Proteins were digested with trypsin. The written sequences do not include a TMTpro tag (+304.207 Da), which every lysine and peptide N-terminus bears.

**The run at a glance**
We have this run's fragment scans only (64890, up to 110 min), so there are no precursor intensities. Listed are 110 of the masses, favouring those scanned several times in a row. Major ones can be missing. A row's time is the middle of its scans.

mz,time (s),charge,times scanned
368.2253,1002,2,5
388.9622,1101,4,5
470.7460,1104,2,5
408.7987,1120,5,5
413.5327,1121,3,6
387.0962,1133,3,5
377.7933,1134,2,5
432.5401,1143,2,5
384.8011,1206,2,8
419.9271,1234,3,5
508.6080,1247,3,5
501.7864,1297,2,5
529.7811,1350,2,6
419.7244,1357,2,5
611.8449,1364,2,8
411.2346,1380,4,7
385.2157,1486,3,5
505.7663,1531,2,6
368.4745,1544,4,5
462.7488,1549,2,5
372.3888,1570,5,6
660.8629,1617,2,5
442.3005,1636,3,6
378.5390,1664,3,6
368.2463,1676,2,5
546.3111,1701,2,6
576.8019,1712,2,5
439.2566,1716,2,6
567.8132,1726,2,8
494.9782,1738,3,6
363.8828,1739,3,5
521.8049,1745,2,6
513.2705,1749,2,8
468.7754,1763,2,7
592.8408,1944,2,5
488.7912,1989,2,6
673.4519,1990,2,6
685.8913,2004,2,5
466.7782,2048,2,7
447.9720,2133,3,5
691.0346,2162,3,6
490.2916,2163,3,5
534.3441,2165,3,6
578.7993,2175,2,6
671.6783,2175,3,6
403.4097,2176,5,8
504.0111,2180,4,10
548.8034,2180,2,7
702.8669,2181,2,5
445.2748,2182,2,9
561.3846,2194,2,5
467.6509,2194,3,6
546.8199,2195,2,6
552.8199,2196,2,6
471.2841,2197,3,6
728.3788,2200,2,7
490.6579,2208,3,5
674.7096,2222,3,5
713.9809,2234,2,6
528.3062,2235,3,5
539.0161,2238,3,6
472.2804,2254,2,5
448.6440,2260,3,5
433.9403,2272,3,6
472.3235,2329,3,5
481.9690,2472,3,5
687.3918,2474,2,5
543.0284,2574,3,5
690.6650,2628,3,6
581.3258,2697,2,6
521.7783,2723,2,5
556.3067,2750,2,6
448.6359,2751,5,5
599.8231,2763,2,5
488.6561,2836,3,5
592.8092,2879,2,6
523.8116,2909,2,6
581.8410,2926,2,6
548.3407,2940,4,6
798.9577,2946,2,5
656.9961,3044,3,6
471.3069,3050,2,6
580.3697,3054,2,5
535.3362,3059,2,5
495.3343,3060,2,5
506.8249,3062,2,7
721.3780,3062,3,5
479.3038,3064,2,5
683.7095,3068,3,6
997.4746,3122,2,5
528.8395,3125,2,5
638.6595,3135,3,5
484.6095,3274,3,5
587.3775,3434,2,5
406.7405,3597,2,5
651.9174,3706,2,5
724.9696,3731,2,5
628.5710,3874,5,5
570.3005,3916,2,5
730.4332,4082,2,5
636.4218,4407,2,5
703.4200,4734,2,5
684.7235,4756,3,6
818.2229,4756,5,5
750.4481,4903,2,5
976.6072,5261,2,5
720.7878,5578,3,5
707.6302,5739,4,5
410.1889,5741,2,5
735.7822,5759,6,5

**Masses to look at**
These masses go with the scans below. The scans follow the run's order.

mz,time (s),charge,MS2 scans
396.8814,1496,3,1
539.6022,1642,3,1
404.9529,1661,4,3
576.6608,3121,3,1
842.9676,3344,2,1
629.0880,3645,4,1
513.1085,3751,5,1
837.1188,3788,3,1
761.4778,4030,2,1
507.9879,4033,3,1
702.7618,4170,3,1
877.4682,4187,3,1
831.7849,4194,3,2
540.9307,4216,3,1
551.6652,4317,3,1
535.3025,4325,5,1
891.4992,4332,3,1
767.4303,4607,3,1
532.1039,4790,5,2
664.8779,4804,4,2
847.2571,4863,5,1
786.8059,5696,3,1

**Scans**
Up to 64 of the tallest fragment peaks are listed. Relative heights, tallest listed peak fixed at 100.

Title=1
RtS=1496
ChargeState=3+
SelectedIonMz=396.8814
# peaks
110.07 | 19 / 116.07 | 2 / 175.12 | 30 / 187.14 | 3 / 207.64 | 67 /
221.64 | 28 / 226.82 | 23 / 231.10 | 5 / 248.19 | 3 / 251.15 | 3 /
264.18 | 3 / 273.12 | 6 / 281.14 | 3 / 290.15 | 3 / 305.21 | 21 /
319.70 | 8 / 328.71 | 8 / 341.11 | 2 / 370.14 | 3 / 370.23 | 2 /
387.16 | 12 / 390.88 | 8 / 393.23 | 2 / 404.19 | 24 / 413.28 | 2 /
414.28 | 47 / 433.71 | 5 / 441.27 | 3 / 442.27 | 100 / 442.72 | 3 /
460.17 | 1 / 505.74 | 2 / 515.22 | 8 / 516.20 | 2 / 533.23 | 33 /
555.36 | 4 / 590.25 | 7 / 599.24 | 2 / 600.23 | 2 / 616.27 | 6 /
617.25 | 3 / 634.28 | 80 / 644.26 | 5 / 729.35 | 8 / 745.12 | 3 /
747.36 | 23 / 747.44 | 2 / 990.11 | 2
Interpretation: HLTENDR - near certain, 99%
Fragment annotation: y1 175.12, y2 290.15, y3 404.19, y4 533.23, y5 634.28, y6 747.36, b1 442.27, b1²⁺ 221.64, b2 555.36, b3²⁺ 328.71, b4²⁺ 393.23, y2-NH3 273.12, y3-NH3 387.16, y4-H2O 515.22, y4-NH3 516.20, y5-H2O 616.27, y5-NH3 617.25, y6-H2O 729.35, b3-H2O²⁺ 319.70, a1 414.28, p-H2O³⁺ 390.88, TE internal 231.10, TEND internal 460.17, immonium H 110.07, tag ion 305.21

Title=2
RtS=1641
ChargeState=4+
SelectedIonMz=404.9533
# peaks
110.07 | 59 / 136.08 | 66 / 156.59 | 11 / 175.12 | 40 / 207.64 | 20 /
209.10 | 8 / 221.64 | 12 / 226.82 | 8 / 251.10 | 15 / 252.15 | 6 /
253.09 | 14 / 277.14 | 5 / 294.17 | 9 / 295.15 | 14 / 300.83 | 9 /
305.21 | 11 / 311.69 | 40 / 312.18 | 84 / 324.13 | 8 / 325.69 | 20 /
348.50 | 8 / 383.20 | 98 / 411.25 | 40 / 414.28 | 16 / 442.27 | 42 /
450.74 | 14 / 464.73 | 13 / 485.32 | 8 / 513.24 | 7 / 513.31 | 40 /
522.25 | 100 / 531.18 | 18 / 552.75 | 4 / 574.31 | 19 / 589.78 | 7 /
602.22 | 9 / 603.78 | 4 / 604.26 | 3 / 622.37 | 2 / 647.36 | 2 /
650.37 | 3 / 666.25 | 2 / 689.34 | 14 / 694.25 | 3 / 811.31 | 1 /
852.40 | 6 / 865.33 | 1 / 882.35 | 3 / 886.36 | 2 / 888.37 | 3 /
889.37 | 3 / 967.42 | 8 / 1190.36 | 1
Interpretation: HAHDYDYVHR - near certain, 99%
Fragment annotation: y1 175.12, y2 312.18, y2²⁺ 156.59, y3 411.25, y4 574.31, y5 689.34, y6 852.40, y7 967.42, y8²⁺ 552.75, b1 442.27, b1²⁺ 221.64, b2 513.31, b3 650.37, b3²⁺ 325.69, b4²⁺ 383.20, b5²⁺ 464.73, b6²⁺ 522.25, b6³⁺ 348.50, b7²⁺ 603.78, y2-H2O 294.17, y2-NH3 295.15, b6-H2O²⁺ 513.24, a1 414.28, a2 485.32, a3 622.37, AH internal 209.10, HD internal 253.09, AHD internal 324.13, HDYD internal 531.18, immonium H 110.07, immonium Y 136.08, tag ion 305.21

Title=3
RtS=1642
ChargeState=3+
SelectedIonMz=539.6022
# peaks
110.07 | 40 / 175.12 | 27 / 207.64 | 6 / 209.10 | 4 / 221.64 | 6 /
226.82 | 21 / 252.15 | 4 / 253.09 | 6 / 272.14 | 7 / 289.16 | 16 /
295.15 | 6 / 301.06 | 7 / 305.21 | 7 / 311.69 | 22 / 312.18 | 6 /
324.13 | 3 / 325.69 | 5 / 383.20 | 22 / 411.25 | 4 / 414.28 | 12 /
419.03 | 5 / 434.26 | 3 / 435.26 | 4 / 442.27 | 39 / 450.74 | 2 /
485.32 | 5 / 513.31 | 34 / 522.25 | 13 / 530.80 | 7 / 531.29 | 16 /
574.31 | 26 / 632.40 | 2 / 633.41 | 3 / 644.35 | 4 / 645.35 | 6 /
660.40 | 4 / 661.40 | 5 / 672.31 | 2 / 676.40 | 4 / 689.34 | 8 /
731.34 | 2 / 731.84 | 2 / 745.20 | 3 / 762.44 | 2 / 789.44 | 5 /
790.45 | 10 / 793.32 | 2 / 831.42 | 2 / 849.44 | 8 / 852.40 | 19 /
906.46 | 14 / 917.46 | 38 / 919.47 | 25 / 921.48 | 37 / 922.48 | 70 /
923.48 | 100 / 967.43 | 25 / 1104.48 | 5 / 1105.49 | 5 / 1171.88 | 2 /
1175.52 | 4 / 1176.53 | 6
The same neutral mass as scan 2, at another charge and at about the same time. Recurring here: that scan's b6²⁺, y1, y2, y3, y4, y5, y6 and y7.
Interpretation: HAHDYDYVHR - near certain, 99%
Fragment annotation: y1 175.12, y2 312.18, y3 411.25, y4 574.31, y5 689.34, y6 852.40, y7 967.43, y8 1104.48, y9 1175.52, b1 442.27, b1²⁺ 221.64, b2 513.31, b3²⁺ 325.69, b4²⁺ 383.20, b6²⁺ 522.25, y2-NH3 295.15, y5-NH3 672.31, a1 414.28, a2 485.32, AHD internal 324.13, immonium H 110.07, tag ion 305.21, y8 isotope 1105.49, y9 isotope 1176.53

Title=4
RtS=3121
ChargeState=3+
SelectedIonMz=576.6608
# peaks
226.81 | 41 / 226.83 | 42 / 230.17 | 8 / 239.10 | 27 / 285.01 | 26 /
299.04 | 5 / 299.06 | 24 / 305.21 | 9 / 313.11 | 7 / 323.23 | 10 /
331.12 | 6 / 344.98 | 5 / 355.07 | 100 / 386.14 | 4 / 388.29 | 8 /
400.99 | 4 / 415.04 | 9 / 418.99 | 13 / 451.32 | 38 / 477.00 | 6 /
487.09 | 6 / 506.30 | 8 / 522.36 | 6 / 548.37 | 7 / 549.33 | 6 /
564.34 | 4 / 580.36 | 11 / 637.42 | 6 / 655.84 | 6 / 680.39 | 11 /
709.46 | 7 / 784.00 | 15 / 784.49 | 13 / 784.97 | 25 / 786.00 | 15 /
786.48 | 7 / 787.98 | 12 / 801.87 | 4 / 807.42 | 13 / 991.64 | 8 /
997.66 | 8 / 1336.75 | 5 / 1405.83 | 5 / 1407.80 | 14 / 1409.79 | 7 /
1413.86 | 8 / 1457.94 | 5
Interpretation: unassigned

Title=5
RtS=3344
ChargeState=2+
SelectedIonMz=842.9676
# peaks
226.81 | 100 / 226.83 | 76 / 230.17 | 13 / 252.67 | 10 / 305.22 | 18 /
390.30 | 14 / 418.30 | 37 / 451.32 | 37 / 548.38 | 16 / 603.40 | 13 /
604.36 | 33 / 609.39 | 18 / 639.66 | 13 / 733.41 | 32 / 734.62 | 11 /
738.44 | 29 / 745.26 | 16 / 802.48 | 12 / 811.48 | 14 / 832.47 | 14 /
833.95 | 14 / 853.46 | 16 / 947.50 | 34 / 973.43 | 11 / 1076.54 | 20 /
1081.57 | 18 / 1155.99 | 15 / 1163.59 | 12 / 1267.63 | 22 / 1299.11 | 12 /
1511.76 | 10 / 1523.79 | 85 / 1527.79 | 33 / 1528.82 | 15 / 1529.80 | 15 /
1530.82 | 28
Interpretation: LADEVDESAK - near certain, 99%
Fragment annotation: y1 451.32, y3 609.39, y4 738.44, y5 853.46, y7 1081.57, y9 1267.63, b1 418.30, b3 604.36, b4 733.41, b5 832.47, b6 947.50, b7 1076.54, b8 1163.59, a1 390.30, p-H2O²⁺ 833.95, tag ion 305.22

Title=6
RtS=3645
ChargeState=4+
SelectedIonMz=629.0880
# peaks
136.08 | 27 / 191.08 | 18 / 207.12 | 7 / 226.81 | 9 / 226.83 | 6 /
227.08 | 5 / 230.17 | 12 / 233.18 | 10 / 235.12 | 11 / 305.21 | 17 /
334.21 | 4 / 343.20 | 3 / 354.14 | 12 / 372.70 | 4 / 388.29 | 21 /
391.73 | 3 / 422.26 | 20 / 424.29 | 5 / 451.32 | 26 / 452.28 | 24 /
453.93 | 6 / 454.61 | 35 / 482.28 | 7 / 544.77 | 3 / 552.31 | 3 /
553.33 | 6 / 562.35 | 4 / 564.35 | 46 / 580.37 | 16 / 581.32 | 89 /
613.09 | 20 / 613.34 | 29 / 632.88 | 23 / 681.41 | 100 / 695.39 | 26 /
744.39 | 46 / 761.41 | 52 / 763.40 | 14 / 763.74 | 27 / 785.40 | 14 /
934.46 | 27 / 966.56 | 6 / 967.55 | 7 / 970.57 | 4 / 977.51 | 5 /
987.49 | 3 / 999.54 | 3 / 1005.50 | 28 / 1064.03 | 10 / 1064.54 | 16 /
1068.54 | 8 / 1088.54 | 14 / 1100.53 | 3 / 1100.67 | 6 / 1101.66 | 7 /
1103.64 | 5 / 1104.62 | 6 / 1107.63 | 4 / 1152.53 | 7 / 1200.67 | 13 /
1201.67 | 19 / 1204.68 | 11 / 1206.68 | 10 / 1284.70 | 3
Interpretation: FEYW[Trp->Kynurenin]AM[Oxidation]PHKDEK - very likely, 90%
Fragment annotation: y1 451.32, y2 580.37, y3 695.39, y4²⁺ 564.35, y5²⁺ 632.88, y5³⁺ 422.26, y6²⁺ 681.41, y6³⁺ 454.61, b1 452.28, b2 581.32, b3 744.39, b4 934.46, b5 1005.50, b6 1152.53, y2-H2O 562.35, b5-H2O 987.49, b6-CH4SO 1088.54, a1 424.29, a2 553.33, a5 977.51, p-CH4SO⁴⁺ 613.09, PH-CO internal 207.12, PH internal 235.12, YW[Trp->Kynurenin] internal 354.14, immonium Y 136.08, tag ion 305.21, p-CH4SO⁴⁺ isotope 613.34

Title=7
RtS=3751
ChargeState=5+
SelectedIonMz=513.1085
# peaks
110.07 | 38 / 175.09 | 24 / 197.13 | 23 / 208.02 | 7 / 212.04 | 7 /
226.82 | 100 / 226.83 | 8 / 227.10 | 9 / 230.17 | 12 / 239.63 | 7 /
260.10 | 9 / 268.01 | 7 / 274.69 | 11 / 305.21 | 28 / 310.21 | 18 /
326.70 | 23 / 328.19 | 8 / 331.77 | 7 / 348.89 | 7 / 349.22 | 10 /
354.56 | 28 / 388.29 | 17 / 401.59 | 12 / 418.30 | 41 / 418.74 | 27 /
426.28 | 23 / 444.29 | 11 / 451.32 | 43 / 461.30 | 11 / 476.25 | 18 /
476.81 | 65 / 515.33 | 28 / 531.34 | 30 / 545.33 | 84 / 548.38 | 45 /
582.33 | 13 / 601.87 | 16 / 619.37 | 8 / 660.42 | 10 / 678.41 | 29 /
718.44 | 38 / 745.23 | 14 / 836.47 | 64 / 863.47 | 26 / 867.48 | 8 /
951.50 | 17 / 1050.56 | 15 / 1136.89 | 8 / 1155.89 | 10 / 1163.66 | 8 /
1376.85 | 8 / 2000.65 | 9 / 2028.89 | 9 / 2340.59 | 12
Interpretation: KNTHLPVIVDPSHAVGIR - near certain, 99%
Fragment annotation: y4 444.29, y5 515.33, y6²⁺ 326.70, y8 836.47, y8²⁺ 418.74, y9 951.50, y9²⁺ 476.25, y10 1050.56, y11 1163.66, y11²⁺ 582.33, b2²⁺ 426.28, b3²⁺ 476.81, b4²⁺ 545.33, b5²⁺ 601.87, b5³⁺ 401.59, LPV internal 310.21, IVD internal 328.19, immonium H 110.07, tag ion 305.21

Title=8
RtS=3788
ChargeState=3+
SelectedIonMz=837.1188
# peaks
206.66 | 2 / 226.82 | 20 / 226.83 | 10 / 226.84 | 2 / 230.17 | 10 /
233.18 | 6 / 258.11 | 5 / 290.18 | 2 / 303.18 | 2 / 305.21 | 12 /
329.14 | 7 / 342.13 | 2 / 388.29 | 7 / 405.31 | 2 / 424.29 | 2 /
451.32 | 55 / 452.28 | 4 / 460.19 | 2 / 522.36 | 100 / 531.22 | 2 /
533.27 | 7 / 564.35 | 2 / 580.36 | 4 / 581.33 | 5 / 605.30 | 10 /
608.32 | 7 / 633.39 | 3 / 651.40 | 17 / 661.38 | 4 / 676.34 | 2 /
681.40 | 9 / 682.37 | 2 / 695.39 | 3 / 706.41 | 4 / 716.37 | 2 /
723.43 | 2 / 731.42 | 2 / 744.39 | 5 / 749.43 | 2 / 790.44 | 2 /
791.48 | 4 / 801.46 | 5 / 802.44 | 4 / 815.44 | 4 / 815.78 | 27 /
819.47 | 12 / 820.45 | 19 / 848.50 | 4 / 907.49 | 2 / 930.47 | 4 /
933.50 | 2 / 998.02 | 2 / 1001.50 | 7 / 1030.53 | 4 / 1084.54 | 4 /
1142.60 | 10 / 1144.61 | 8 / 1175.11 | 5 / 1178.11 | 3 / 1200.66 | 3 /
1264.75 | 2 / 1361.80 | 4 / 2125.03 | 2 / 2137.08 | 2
Relative to scan 6, this peptide measures about 3.99 Da lighter. Shared peaks include that scan's b1, b2, b3, y1, y2, y3, y4²⁺ and y6²⁺. Shifted by that mass: scan 6's b4 to 930.47, b5 to 1001.50.
Interpretation: FEYWAM[Oxidation]PHKDEK - near certain, 99%
Fragment annotation: y1 451.32, y2 580.36, y3 695.39, y4²⁺ 564.35, y5 1264.75, y6 1361.80, y6²⁺ 681.40, y8²⁺ 790.44, b1 452.28, b2 581.33, b3 744.39, b4 930.47, b5 1001.50, b6-CH4SO 1084.54, a1 424.29, p-CH4SO³⁺ 815.78, tag ion 305.21

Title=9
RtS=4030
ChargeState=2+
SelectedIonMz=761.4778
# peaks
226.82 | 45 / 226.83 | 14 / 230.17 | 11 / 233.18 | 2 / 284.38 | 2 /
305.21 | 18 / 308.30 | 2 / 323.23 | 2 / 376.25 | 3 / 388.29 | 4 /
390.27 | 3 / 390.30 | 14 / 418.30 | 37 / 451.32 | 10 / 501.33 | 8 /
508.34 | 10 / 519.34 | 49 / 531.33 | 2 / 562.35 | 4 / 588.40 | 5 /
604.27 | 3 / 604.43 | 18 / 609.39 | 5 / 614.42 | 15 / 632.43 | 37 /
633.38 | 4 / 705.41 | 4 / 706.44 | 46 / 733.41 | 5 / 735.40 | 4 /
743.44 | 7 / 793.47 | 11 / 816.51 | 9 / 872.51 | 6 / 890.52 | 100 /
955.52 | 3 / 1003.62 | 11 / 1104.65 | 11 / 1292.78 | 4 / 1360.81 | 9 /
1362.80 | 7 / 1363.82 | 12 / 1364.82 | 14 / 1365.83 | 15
Interpretation: ITIPSPTGK - near certain, 99%
Fragment annotation: y1 451.32, y2 508.34, y3 609.39, y4 706.44, y5 793.47, y6 890.52, y7 1003.62, y8 1104.65, b1 418.30, b2 519.34, b3 632.43, b5 816.51, y6-H2O 872.51, b2-H2O 501.33, b3-H2O 614.42, a1 390.30, a3 604.43, tag ion 305.21

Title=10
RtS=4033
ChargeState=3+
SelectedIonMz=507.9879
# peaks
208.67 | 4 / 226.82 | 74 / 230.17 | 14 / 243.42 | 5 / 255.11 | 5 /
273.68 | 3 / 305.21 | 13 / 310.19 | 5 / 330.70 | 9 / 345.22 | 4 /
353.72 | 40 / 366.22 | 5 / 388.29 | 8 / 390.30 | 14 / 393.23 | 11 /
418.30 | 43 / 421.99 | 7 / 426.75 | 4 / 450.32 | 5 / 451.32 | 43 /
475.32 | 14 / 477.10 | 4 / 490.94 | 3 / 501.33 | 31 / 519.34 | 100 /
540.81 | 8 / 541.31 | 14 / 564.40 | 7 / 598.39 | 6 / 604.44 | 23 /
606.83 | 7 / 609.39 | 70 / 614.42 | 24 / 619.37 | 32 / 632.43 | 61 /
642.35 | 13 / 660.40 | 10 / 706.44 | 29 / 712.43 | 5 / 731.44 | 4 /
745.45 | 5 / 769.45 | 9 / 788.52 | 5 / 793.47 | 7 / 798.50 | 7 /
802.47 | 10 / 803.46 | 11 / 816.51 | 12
Same neutral mass as scan 9, in a different charge state and at about the same time. Recurring here: scan 9's b1, b2, b3, b5, y1, y3, y4 and y5.
Interpretation: ITIPSPTGK - near certain, 99%
Fragment annotation: y1 451.32, y3 609.39, y4 706.44, y4²⁺ 353.72, y5 793.47, b1 418.30, b2 519.34, b3 632.43, b5 816.51, b2-H2O 501.33, b3-H2O 614.42, b5-H2O 798.50, a1 390.30, a3 604.44, a5 788.52, tag ion 305.21

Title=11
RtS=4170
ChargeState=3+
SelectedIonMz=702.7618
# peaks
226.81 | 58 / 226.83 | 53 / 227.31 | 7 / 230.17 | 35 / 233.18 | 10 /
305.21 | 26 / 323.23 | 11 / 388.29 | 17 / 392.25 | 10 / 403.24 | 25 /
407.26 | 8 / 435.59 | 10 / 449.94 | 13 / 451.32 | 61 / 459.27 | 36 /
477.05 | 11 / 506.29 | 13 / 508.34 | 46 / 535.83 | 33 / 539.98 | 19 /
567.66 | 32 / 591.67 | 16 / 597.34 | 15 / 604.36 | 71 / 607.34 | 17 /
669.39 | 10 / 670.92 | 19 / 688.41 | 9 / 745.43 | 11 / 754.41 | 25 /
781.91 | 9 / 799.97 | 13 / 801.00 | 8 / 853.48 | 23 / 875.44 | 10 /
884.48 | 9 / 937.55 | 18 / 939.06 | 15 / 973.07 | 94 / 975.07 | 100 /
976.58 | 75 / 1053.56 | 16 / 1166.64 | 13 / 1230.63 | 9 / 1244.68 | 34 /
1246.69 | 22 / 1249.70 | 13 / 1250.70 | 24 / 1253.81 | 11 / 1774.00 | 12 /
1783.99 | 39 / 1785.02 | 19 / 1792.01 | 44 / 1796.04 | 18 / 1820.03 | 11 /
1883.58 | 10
Interpretation: SNTFVAELKGK - near certain, 99%
Fragment annotation: y1 451.32, y2 508.34, y6 1253.81, y9²⁺ 801.00, b1 392.25, b2 506.29, b3 607.34, b4 754.41, b5 853.48, b7 1053.56, b8 1166.64, b9²⁺ 799.97, tag ion 305.21

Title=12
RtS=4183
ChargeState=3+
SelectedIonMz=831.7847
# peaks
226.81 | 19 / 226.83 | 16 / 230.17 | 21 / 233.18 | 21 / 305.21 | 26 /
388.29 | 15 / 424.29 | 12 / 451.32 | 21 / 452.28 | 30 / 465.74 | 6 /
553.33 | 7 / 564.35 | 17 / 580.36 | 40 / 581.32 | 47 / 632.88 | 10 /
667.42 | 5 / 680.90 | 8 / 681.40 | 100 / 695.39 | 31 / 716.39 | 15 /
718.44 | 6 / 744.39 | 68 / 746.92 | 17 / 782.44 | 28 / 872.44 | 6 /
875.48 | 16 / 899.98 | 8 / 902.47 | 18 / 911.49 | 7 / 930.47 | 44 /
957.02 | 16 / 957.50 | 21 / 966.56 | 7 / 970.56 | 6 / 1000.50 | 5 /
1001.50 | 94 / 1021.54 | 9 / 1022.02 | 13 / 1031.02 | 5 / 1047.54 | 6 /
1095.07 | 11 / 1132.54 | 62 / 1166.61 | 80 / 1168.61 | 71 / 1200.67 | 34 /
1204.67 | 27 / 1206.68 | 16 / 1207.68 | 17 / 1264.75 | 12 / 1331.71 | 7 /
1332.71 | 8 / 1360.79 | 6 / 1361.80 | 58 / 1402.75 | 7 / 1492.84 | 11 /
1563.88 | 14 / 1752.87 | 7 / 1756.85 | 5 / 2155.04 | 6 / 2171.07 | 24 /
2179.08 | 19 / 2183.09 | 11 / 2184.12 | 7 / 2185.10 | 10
Against scan 8, the neutral mass is about 16.00 Da lighter. Recurring here: scan 8's b5, y1, y2, y3, y4²⁺, y5, y6 and y6²⁺. Moved by the same mass, divided by the ion's charge: that scan's y8²⁺ to 782.44.
Interpretation: FEYWAMPHKDEK - near certain, 99%
Fragment annotation: y1 451.32, y2 580.36, y3 695.39, y4²⁺ 564.35, y5 1264.75, y5²⁺ 632.88, y6 1361.80, y6²⁺ 681.40, y7 1492.84, y7²⁺ 746.92, y8 1563.88, y8²⁺ 782.44, y9²⁺ 875.48, y10²⁺ 957.02, y11²⁺ 1021.54, b1 452.28, b2 581.32, b3 744.39, b4 930.47, b5 1001.50, b6 1132.54, b9²⁺ 899.98, b10²⁺ 957.50, b11²⁺ 1022.02, a1 424.29, a2 553.33, a3 716.39, a4 902.47, PHK internal 667.42, PHKDE internal 911.49, tag ion 305.21

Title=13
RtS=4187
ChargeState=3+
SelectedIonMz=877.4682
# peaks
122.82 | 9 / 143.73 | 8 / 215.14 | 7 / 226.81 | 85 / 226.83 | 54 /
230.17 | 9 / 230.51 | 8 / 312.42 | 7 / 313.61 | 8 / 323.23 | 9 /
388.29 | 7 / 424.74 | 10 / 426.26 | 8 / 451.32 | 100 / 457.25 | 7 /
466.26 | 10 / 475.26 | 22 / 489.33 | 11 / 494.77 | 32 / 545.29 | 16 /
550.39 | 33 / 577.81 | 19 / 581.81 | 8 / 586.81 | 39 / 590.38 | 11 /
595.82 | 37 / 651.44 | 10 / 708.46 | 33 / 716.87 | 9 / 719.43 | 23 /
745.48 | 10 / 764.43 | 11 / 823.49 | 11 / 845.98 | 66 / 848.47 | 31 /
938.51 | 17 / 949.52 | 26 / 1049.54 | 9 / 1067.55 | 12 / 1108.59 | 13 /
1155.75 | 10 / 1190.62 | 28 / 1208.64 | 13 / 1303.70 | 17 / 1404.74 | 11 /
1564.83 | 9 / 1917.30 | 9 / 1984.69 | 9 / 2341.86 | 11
Interpretation: ALTEETGTTIEIEDDGTVK - near certain, 99%
Fragment annotation: y1 451.32, y2 550.39, y3 651.44, y4 708.46, y5 823.49, y6 938.51, y7 1067.55, b2 489.33, b3 590.38, b4 719.43, b5 848.47, b6 949.52, b9 1208.64, y7-H2O 1049.54, y8-H2O²⁺ 581.81, y10-H2O 1404.74, b9-H2O 1190.62, b10-H2O 1303.70, LT internal 215.14

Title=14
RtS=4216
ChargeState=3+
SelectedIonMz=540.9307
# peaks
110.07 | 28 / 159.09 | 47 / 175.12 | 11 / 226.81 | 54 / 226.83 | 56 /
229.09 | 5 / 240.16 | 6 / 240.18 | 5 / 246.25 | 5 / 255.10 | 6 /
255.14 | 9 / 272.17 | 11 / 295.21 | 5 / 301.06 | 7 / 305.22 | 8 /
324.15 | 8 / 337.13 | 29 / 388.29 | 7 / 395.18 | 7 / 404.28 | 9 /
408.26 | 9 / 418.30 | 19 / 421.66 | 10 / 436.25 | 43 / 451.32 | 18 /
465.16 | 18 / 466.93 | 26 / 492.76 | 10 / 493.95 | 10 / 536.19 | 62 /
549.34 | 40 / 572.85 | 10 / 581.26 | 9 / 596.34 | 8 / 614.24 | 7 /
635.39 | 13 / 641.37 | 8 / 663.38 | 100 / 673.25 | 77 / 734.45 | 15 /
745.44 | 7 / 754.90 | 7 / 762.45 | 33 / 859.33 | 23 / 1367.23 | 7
Interpretation: none found

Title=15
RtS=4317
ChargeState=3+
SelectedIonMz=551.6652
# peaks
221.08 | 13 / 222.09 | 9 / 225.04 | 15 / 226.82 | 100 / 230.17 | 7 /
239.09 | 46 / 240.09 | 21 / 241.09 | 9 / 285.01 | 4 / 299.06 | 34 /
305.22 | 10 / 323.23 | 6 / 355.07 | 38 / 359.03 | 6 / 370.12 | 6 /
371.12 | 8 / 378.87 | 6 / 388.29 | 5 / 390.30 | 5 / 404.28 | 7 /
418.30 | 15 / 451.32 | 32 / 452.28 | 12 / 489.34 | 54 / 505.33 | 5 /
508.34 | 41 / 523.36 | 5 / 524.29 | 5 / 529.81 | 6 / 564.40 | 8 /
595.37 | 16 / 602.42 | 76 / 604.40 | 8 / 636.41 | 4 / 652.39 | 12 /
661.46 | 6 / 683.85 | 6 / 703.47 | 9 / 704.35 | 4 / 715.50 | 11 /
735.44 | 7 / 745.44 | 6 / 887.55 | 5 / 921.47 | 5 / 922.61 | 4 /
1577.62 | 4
Interpretation: LALLGDNGSGK - near certain, 99%
Fragment annotation: y1 451.32, y2 508.34, y3 595.37, y4 652.39, b1 418.30, b2 489.34, b3 602.42, b4 715.50, b6 887.55, a1 390.30, tag ion 305.22

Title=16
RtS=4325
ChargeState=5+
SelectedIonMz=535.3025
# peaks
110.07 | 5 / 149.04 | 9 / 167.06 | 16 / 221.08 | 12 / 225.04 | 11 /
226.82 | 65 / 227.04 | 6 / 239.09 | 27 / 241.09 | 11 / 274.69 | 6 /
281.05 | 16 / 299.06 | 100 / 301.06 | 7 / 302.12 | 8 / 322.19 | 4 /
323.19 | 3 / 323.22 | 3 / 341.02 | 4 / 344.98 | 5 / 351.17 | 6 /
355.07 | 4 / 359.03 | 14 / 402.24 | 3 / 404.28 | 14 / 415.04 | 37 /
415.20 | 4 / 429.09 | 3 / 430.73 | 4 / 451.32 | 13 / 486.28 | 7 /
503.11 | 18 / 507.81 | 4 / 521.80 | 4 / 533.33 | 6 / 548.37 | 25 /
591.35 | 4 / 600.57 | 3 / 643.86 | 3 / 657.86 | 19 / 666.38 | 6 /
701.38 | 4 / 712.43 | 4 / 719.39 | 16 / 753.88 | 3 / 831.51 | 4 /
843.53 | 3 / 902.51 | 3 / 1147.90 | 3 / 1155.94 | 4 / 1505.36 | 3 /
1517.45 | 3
Interpretation: RAEAAPAATGGGIPGM[Oxidation]LPWPK - very likely, 90%
Fragment annotation: y1 451.32, y2 548.37, y2²⁺ 274.69, y4 831.51, b5²⁺ 402.24, b7²⁺ 486.28, b8²⁺ 521.80, b12²⁺ 657.86

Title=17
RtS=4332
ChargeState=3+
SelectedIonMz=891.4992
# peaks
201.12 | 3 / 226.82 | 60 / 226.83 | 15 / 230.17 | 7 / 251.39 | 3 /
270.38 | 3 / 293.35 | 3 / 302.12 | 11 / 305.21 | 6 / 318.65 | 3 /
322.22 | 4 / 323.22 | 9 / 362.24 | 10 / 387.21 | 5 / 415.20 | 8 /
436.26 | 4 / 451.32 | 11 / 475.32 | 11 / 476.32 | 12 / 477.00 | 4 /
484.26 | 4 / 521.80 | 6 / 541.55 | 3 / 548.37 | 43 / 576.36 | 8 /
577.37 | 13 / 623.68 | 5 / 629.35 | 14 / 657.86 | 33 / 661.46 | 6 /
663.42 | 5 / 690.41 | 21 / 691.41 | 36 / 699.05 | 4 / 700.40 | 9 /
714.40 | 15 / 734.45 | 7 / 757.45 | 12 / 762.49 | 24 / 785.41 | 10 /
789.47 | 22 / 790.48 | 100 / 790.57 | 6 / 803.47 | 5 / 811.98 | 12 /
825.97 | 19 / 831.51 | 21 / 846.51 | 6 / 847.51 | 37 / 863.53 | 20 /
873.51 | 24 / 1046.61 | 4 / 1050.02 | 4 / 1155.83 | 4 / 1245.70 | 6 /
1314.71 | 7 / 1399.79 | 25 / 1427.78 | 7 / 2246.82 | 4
The same neutral mass as scan 16, in a different charge state and at about the same time. Recurring here: scan 16's b8²⁺, b12²⁺, y1, y2 and y4.
Interpretation: RAEAAPAATGGGIPGM[Oxidation]LPWPK - very likely, 90%
Fragment annotation: y1 451.32, y2 548.37, y3 734.45, y4 831.51, y8 1245.70, b5 803.47, b8²⁺ 521.80, b11²⁺ 629.35, b12 1314.71, b12²⁺ 657.86, b13 1427.78, b13²⁺ 714.40, a13 1399.79, PGM[Oxidation] internal 302.12, IPGM[Oxidation] internal 415.20, tag ion 305.21

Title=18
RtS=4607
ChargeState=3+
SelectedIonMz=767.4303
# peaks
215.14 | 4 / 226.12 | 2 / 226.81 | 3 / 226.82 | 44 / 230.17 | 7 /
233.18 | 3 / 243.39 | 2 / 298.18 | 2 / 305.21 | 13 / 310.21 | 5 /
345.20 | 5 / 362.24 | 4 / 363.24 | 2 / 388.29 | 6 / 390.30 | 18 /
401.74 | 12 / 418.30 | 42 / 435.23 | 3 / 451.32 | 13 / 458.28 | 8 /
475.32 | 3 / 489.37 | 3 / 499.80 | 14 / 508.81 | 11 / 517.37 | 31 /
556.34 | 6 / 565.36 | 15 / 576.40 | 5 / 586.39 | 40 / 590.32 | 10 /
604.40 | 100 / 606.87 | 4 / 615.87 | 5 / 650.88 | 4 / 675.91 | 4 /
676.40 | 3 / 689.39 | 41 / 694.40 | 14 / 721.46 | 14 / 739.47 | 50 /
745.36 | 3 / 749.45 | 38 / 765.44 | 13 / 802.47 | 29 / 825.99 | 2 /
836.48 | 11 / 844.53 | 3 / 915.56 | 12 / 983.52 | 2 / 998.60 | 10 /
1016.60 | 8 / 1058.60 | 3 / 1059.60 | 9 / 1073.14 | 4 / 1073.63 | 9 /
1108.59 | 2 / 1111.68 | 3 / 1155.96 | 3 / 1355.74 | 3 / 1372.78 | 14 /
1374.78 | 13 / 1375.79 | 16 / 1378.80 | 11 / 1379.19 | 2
Interpretation: NGGGVILTITSM[Oxidation]AAENK - near certain, 99%
Fragment annotation: y1 451.32, y2 565.36, y3 694.40, y4 765.44, y5 836.48, y6 983.52, b4 590.32, b5 689.39, b6 802.47, b7 915.56, b8 1016.60, y3-H2O 676.40, b8-H2O 998.60, b9-H2O 1111.68, tag ion 305.21

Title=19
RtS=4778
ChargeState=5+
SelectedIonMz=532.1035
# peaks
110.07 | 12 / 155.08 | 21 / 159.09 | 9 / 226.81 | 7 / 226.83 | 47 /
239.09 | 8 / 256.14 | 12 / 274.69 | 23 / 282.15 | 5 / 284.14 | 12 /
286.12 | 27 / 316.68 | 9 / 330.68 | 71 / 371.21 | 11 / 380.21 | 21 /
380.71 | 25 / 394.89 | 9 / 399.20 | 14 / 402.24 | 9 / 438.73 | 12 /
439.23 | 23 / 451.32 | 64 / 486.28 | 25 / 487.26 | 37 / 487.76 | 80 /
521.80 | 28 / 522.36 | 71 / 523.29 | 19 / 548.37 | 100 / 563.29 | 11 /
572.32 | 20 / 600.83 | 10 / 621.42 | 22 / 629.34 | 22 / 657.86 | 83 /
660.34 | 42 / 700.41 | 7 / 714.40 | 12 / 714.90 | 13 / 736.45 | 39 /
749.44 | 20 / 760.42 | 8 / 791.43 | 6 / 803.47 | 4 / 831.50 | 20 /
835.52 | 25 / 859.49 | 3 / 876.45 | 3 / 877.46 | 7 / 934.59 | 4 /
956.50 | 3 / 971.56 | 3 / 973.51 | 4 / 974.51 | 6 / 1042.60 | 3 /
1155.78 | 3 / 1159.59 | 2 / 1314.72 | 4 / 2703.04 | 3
Against scan 17, this peptide measures about 15.99 Da lighter. Recurring here: scan 17's b8²⁺, b11²⁺, b12, b12²⁺, b13²⁺, y1, y2 and y4.
Interpretation: RAEAAPAATGGGIPGMLPWPK - near certain, 99%
Fragment annotation: y1 451.32, y2 548.37, y2²⁺ 274.69, y4 831.50, y10²⁺ 700.41, b5 803.47, b5²⁺ 402.24, b7 971.56, b7²⁺ 486.28, b8 1042.60, b8²⁺ 521.80, b9²⁺ 572.32, b10²⁺ 600.83, b11²⁺ 629.34, b12 1314.72, b12²⁺ 657.86, b13²⁺ 714.40, b15²⁺ 791.43, PGM internal 286.12, IPGM internal 399.20, immonium W 159.09, b13²⁺ isotope 714.90

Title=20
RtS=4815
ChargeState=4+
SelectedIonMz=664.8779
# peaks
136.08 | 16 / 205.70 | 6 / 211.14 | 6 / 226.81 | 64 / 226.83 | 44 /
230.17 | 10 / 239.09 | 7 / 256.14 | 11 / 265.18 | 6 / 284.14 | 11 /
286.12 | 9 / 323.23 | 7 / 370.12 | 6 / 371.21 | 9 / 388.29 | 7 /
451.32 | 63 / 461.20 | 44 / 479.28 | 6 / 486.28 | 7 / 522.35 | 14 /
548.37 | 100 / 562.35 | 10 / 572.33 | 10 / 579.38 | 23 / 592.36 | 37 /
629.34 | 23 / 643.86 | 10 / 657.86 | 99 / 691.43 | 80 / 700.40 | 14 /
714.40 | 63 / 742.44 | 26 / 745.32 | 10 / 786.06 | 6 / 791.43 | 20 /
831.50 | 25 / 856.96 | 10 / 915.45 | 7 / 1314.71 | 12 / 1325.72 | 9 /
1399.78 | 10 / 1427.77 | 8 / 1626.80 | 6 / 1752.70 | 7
The same neutral mass as scan 19, in a different charge state. The peaks in common include scan 19's b12, b12²⁺, b13²⁺, b15²⁺, y1, y2, y4 and y10²⁺.
Interpretation: RAEAAPAATGGGIPGMLPWPK - near certain, 99%
Fragment annotation: y1 451.32, y2 548.37, y4 831.50, y10²⁺ 700.40, b7²⁺ 486.28, b9²⁺ 572.33, b11²⁺ 629.34, b12 1314.71, b12²⁺ 657.86, b13 1427.77, b13²⁺ 714.40, b15²⁺ 791.43, b16²⁺ 856.96, IP internal 211.14, PW-CO internal 256.14, PW internal 284.14, PGM internal 286.12

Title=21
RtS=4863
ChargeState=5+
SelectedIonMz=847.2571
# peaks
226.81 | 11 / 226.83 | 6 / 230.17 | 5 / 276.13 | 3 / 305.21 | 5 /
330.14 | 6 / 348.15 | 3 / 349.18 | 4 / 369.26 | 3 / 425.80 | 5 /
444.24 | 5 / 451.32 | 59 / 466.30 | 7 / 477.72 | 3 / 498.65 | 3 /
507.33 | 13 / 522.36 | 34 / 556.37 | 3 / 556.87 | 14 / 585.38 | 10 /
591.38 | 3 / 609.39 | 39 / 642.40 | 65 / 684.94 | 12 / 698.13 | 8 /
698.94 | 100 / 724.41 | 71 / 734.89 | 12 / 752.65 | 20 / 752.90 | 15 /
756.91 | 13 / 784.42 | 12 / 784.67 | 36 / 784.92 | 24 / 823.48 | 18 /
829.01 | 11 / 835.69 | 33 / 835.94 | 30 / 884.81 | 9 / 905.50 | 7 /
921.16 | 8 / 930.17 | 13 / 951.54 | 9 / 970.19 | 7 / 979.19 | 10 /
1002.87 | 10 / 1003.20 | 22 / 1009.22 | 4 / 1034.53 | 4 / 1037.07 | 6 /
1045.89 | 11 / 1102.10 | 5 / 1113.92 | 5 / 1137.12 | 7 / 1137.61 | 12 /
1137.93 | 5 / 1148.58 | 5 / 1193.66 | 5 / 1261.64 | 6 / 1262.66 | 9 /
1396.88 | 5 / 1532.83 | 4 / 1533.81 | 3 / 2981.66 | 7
Interpretation: KLYVGNLPYSVDDEALHQHFAQFGAVDSAK - near certain, 99%
Fragment annotation: y1 451.32, y2 522.36, y3 609.39, y4 724.41, y5 823.48, y7 951.54, b1²⁺ 369.26, b2²⁺ 425.80, b3²⁺ 507.33, b4²⁺ 556.87, b5²⁺ 585.38, b6²⁺ 642.40, b7 1396.88, b7²⁺ 698.94, b9²⁺ 829.01, b13²⁺ 1037.07, b15²⁺ 1137.12, b16²⁺ 1193.66, b19³⁺ 930.17, b20³⁺ 979.19, b21³⁺ 1002.87, y3-H2O 591.38, QF internal 276.13, PYS-H2O internal 330.14, PYS internal 348.15, tag ion 305.21, b21³⁺ isotope 1003.20

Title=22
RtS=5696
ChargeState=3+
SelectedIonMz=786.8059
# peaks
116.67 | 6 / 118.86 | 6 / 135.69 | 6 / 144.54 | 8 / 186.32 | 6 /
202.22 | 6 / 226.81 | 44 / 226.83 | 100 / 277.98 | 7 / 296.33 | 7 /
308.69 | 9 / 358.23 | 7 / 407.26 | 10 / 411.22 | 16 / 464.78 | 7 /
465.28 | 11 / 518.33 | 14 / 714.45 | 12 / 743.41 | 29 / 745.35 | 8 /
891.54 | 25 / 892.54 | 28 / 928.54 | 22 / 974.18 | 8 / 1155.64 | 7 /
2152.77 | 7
Interpretation: NVPVVDILAELPAPQPLLR - toss-up, 60%
Fragment annotation: y8 891.54, b2 518.33, b4 714.45, b6 928.54, y8 isotope 892.54

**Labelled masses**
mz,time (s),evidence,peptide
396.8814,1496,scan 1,HLTENDR
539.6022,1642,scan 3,HAHDYDYVHR
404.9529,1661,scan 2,HAHDYDYVHR
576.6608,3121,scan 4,unlabelled
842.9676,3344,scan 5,LADEVDESAK
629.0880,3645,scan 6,FEYW[Trp->Kynurenin]AM[Oxidation]PHKDEK
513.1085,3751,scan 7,KNTHLPVIVDPSHAVGIR
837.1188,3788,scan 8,FEYWAM[Oxidation]PHKDEK
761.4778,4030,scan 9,ITIPSPTGK
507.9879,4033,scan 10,ITIPSPTGK
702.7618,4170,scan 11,SNTFVAELKGK
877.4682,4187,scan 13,ALTEETGTTIEIEDDGTVK
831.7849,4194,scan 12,FEYWAMPHKDEK
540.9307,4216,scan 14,unlabelled
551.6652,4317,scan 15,LALLGDNGSGK
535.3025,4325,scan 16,RAEAAPAATGGGIPGM[Oxidation]LPWPK
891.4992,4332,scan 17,RAEAAPAATGGGIPGM[Oxidation]LPWPK
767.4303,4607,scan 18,NGGGVILTITSM[Oxidation]AAENK
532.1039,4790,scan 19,RAEAAPAATGGGIPGMLPWPK
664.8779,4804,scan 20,RAEAAPAATGGGIPGMLPWPK
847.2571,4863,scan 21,KLYVGNLPYSVDDEALHQHFAQFGAVDSAK
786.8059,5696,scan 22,NVPVVDILAELPAPQPLLR (uncertain)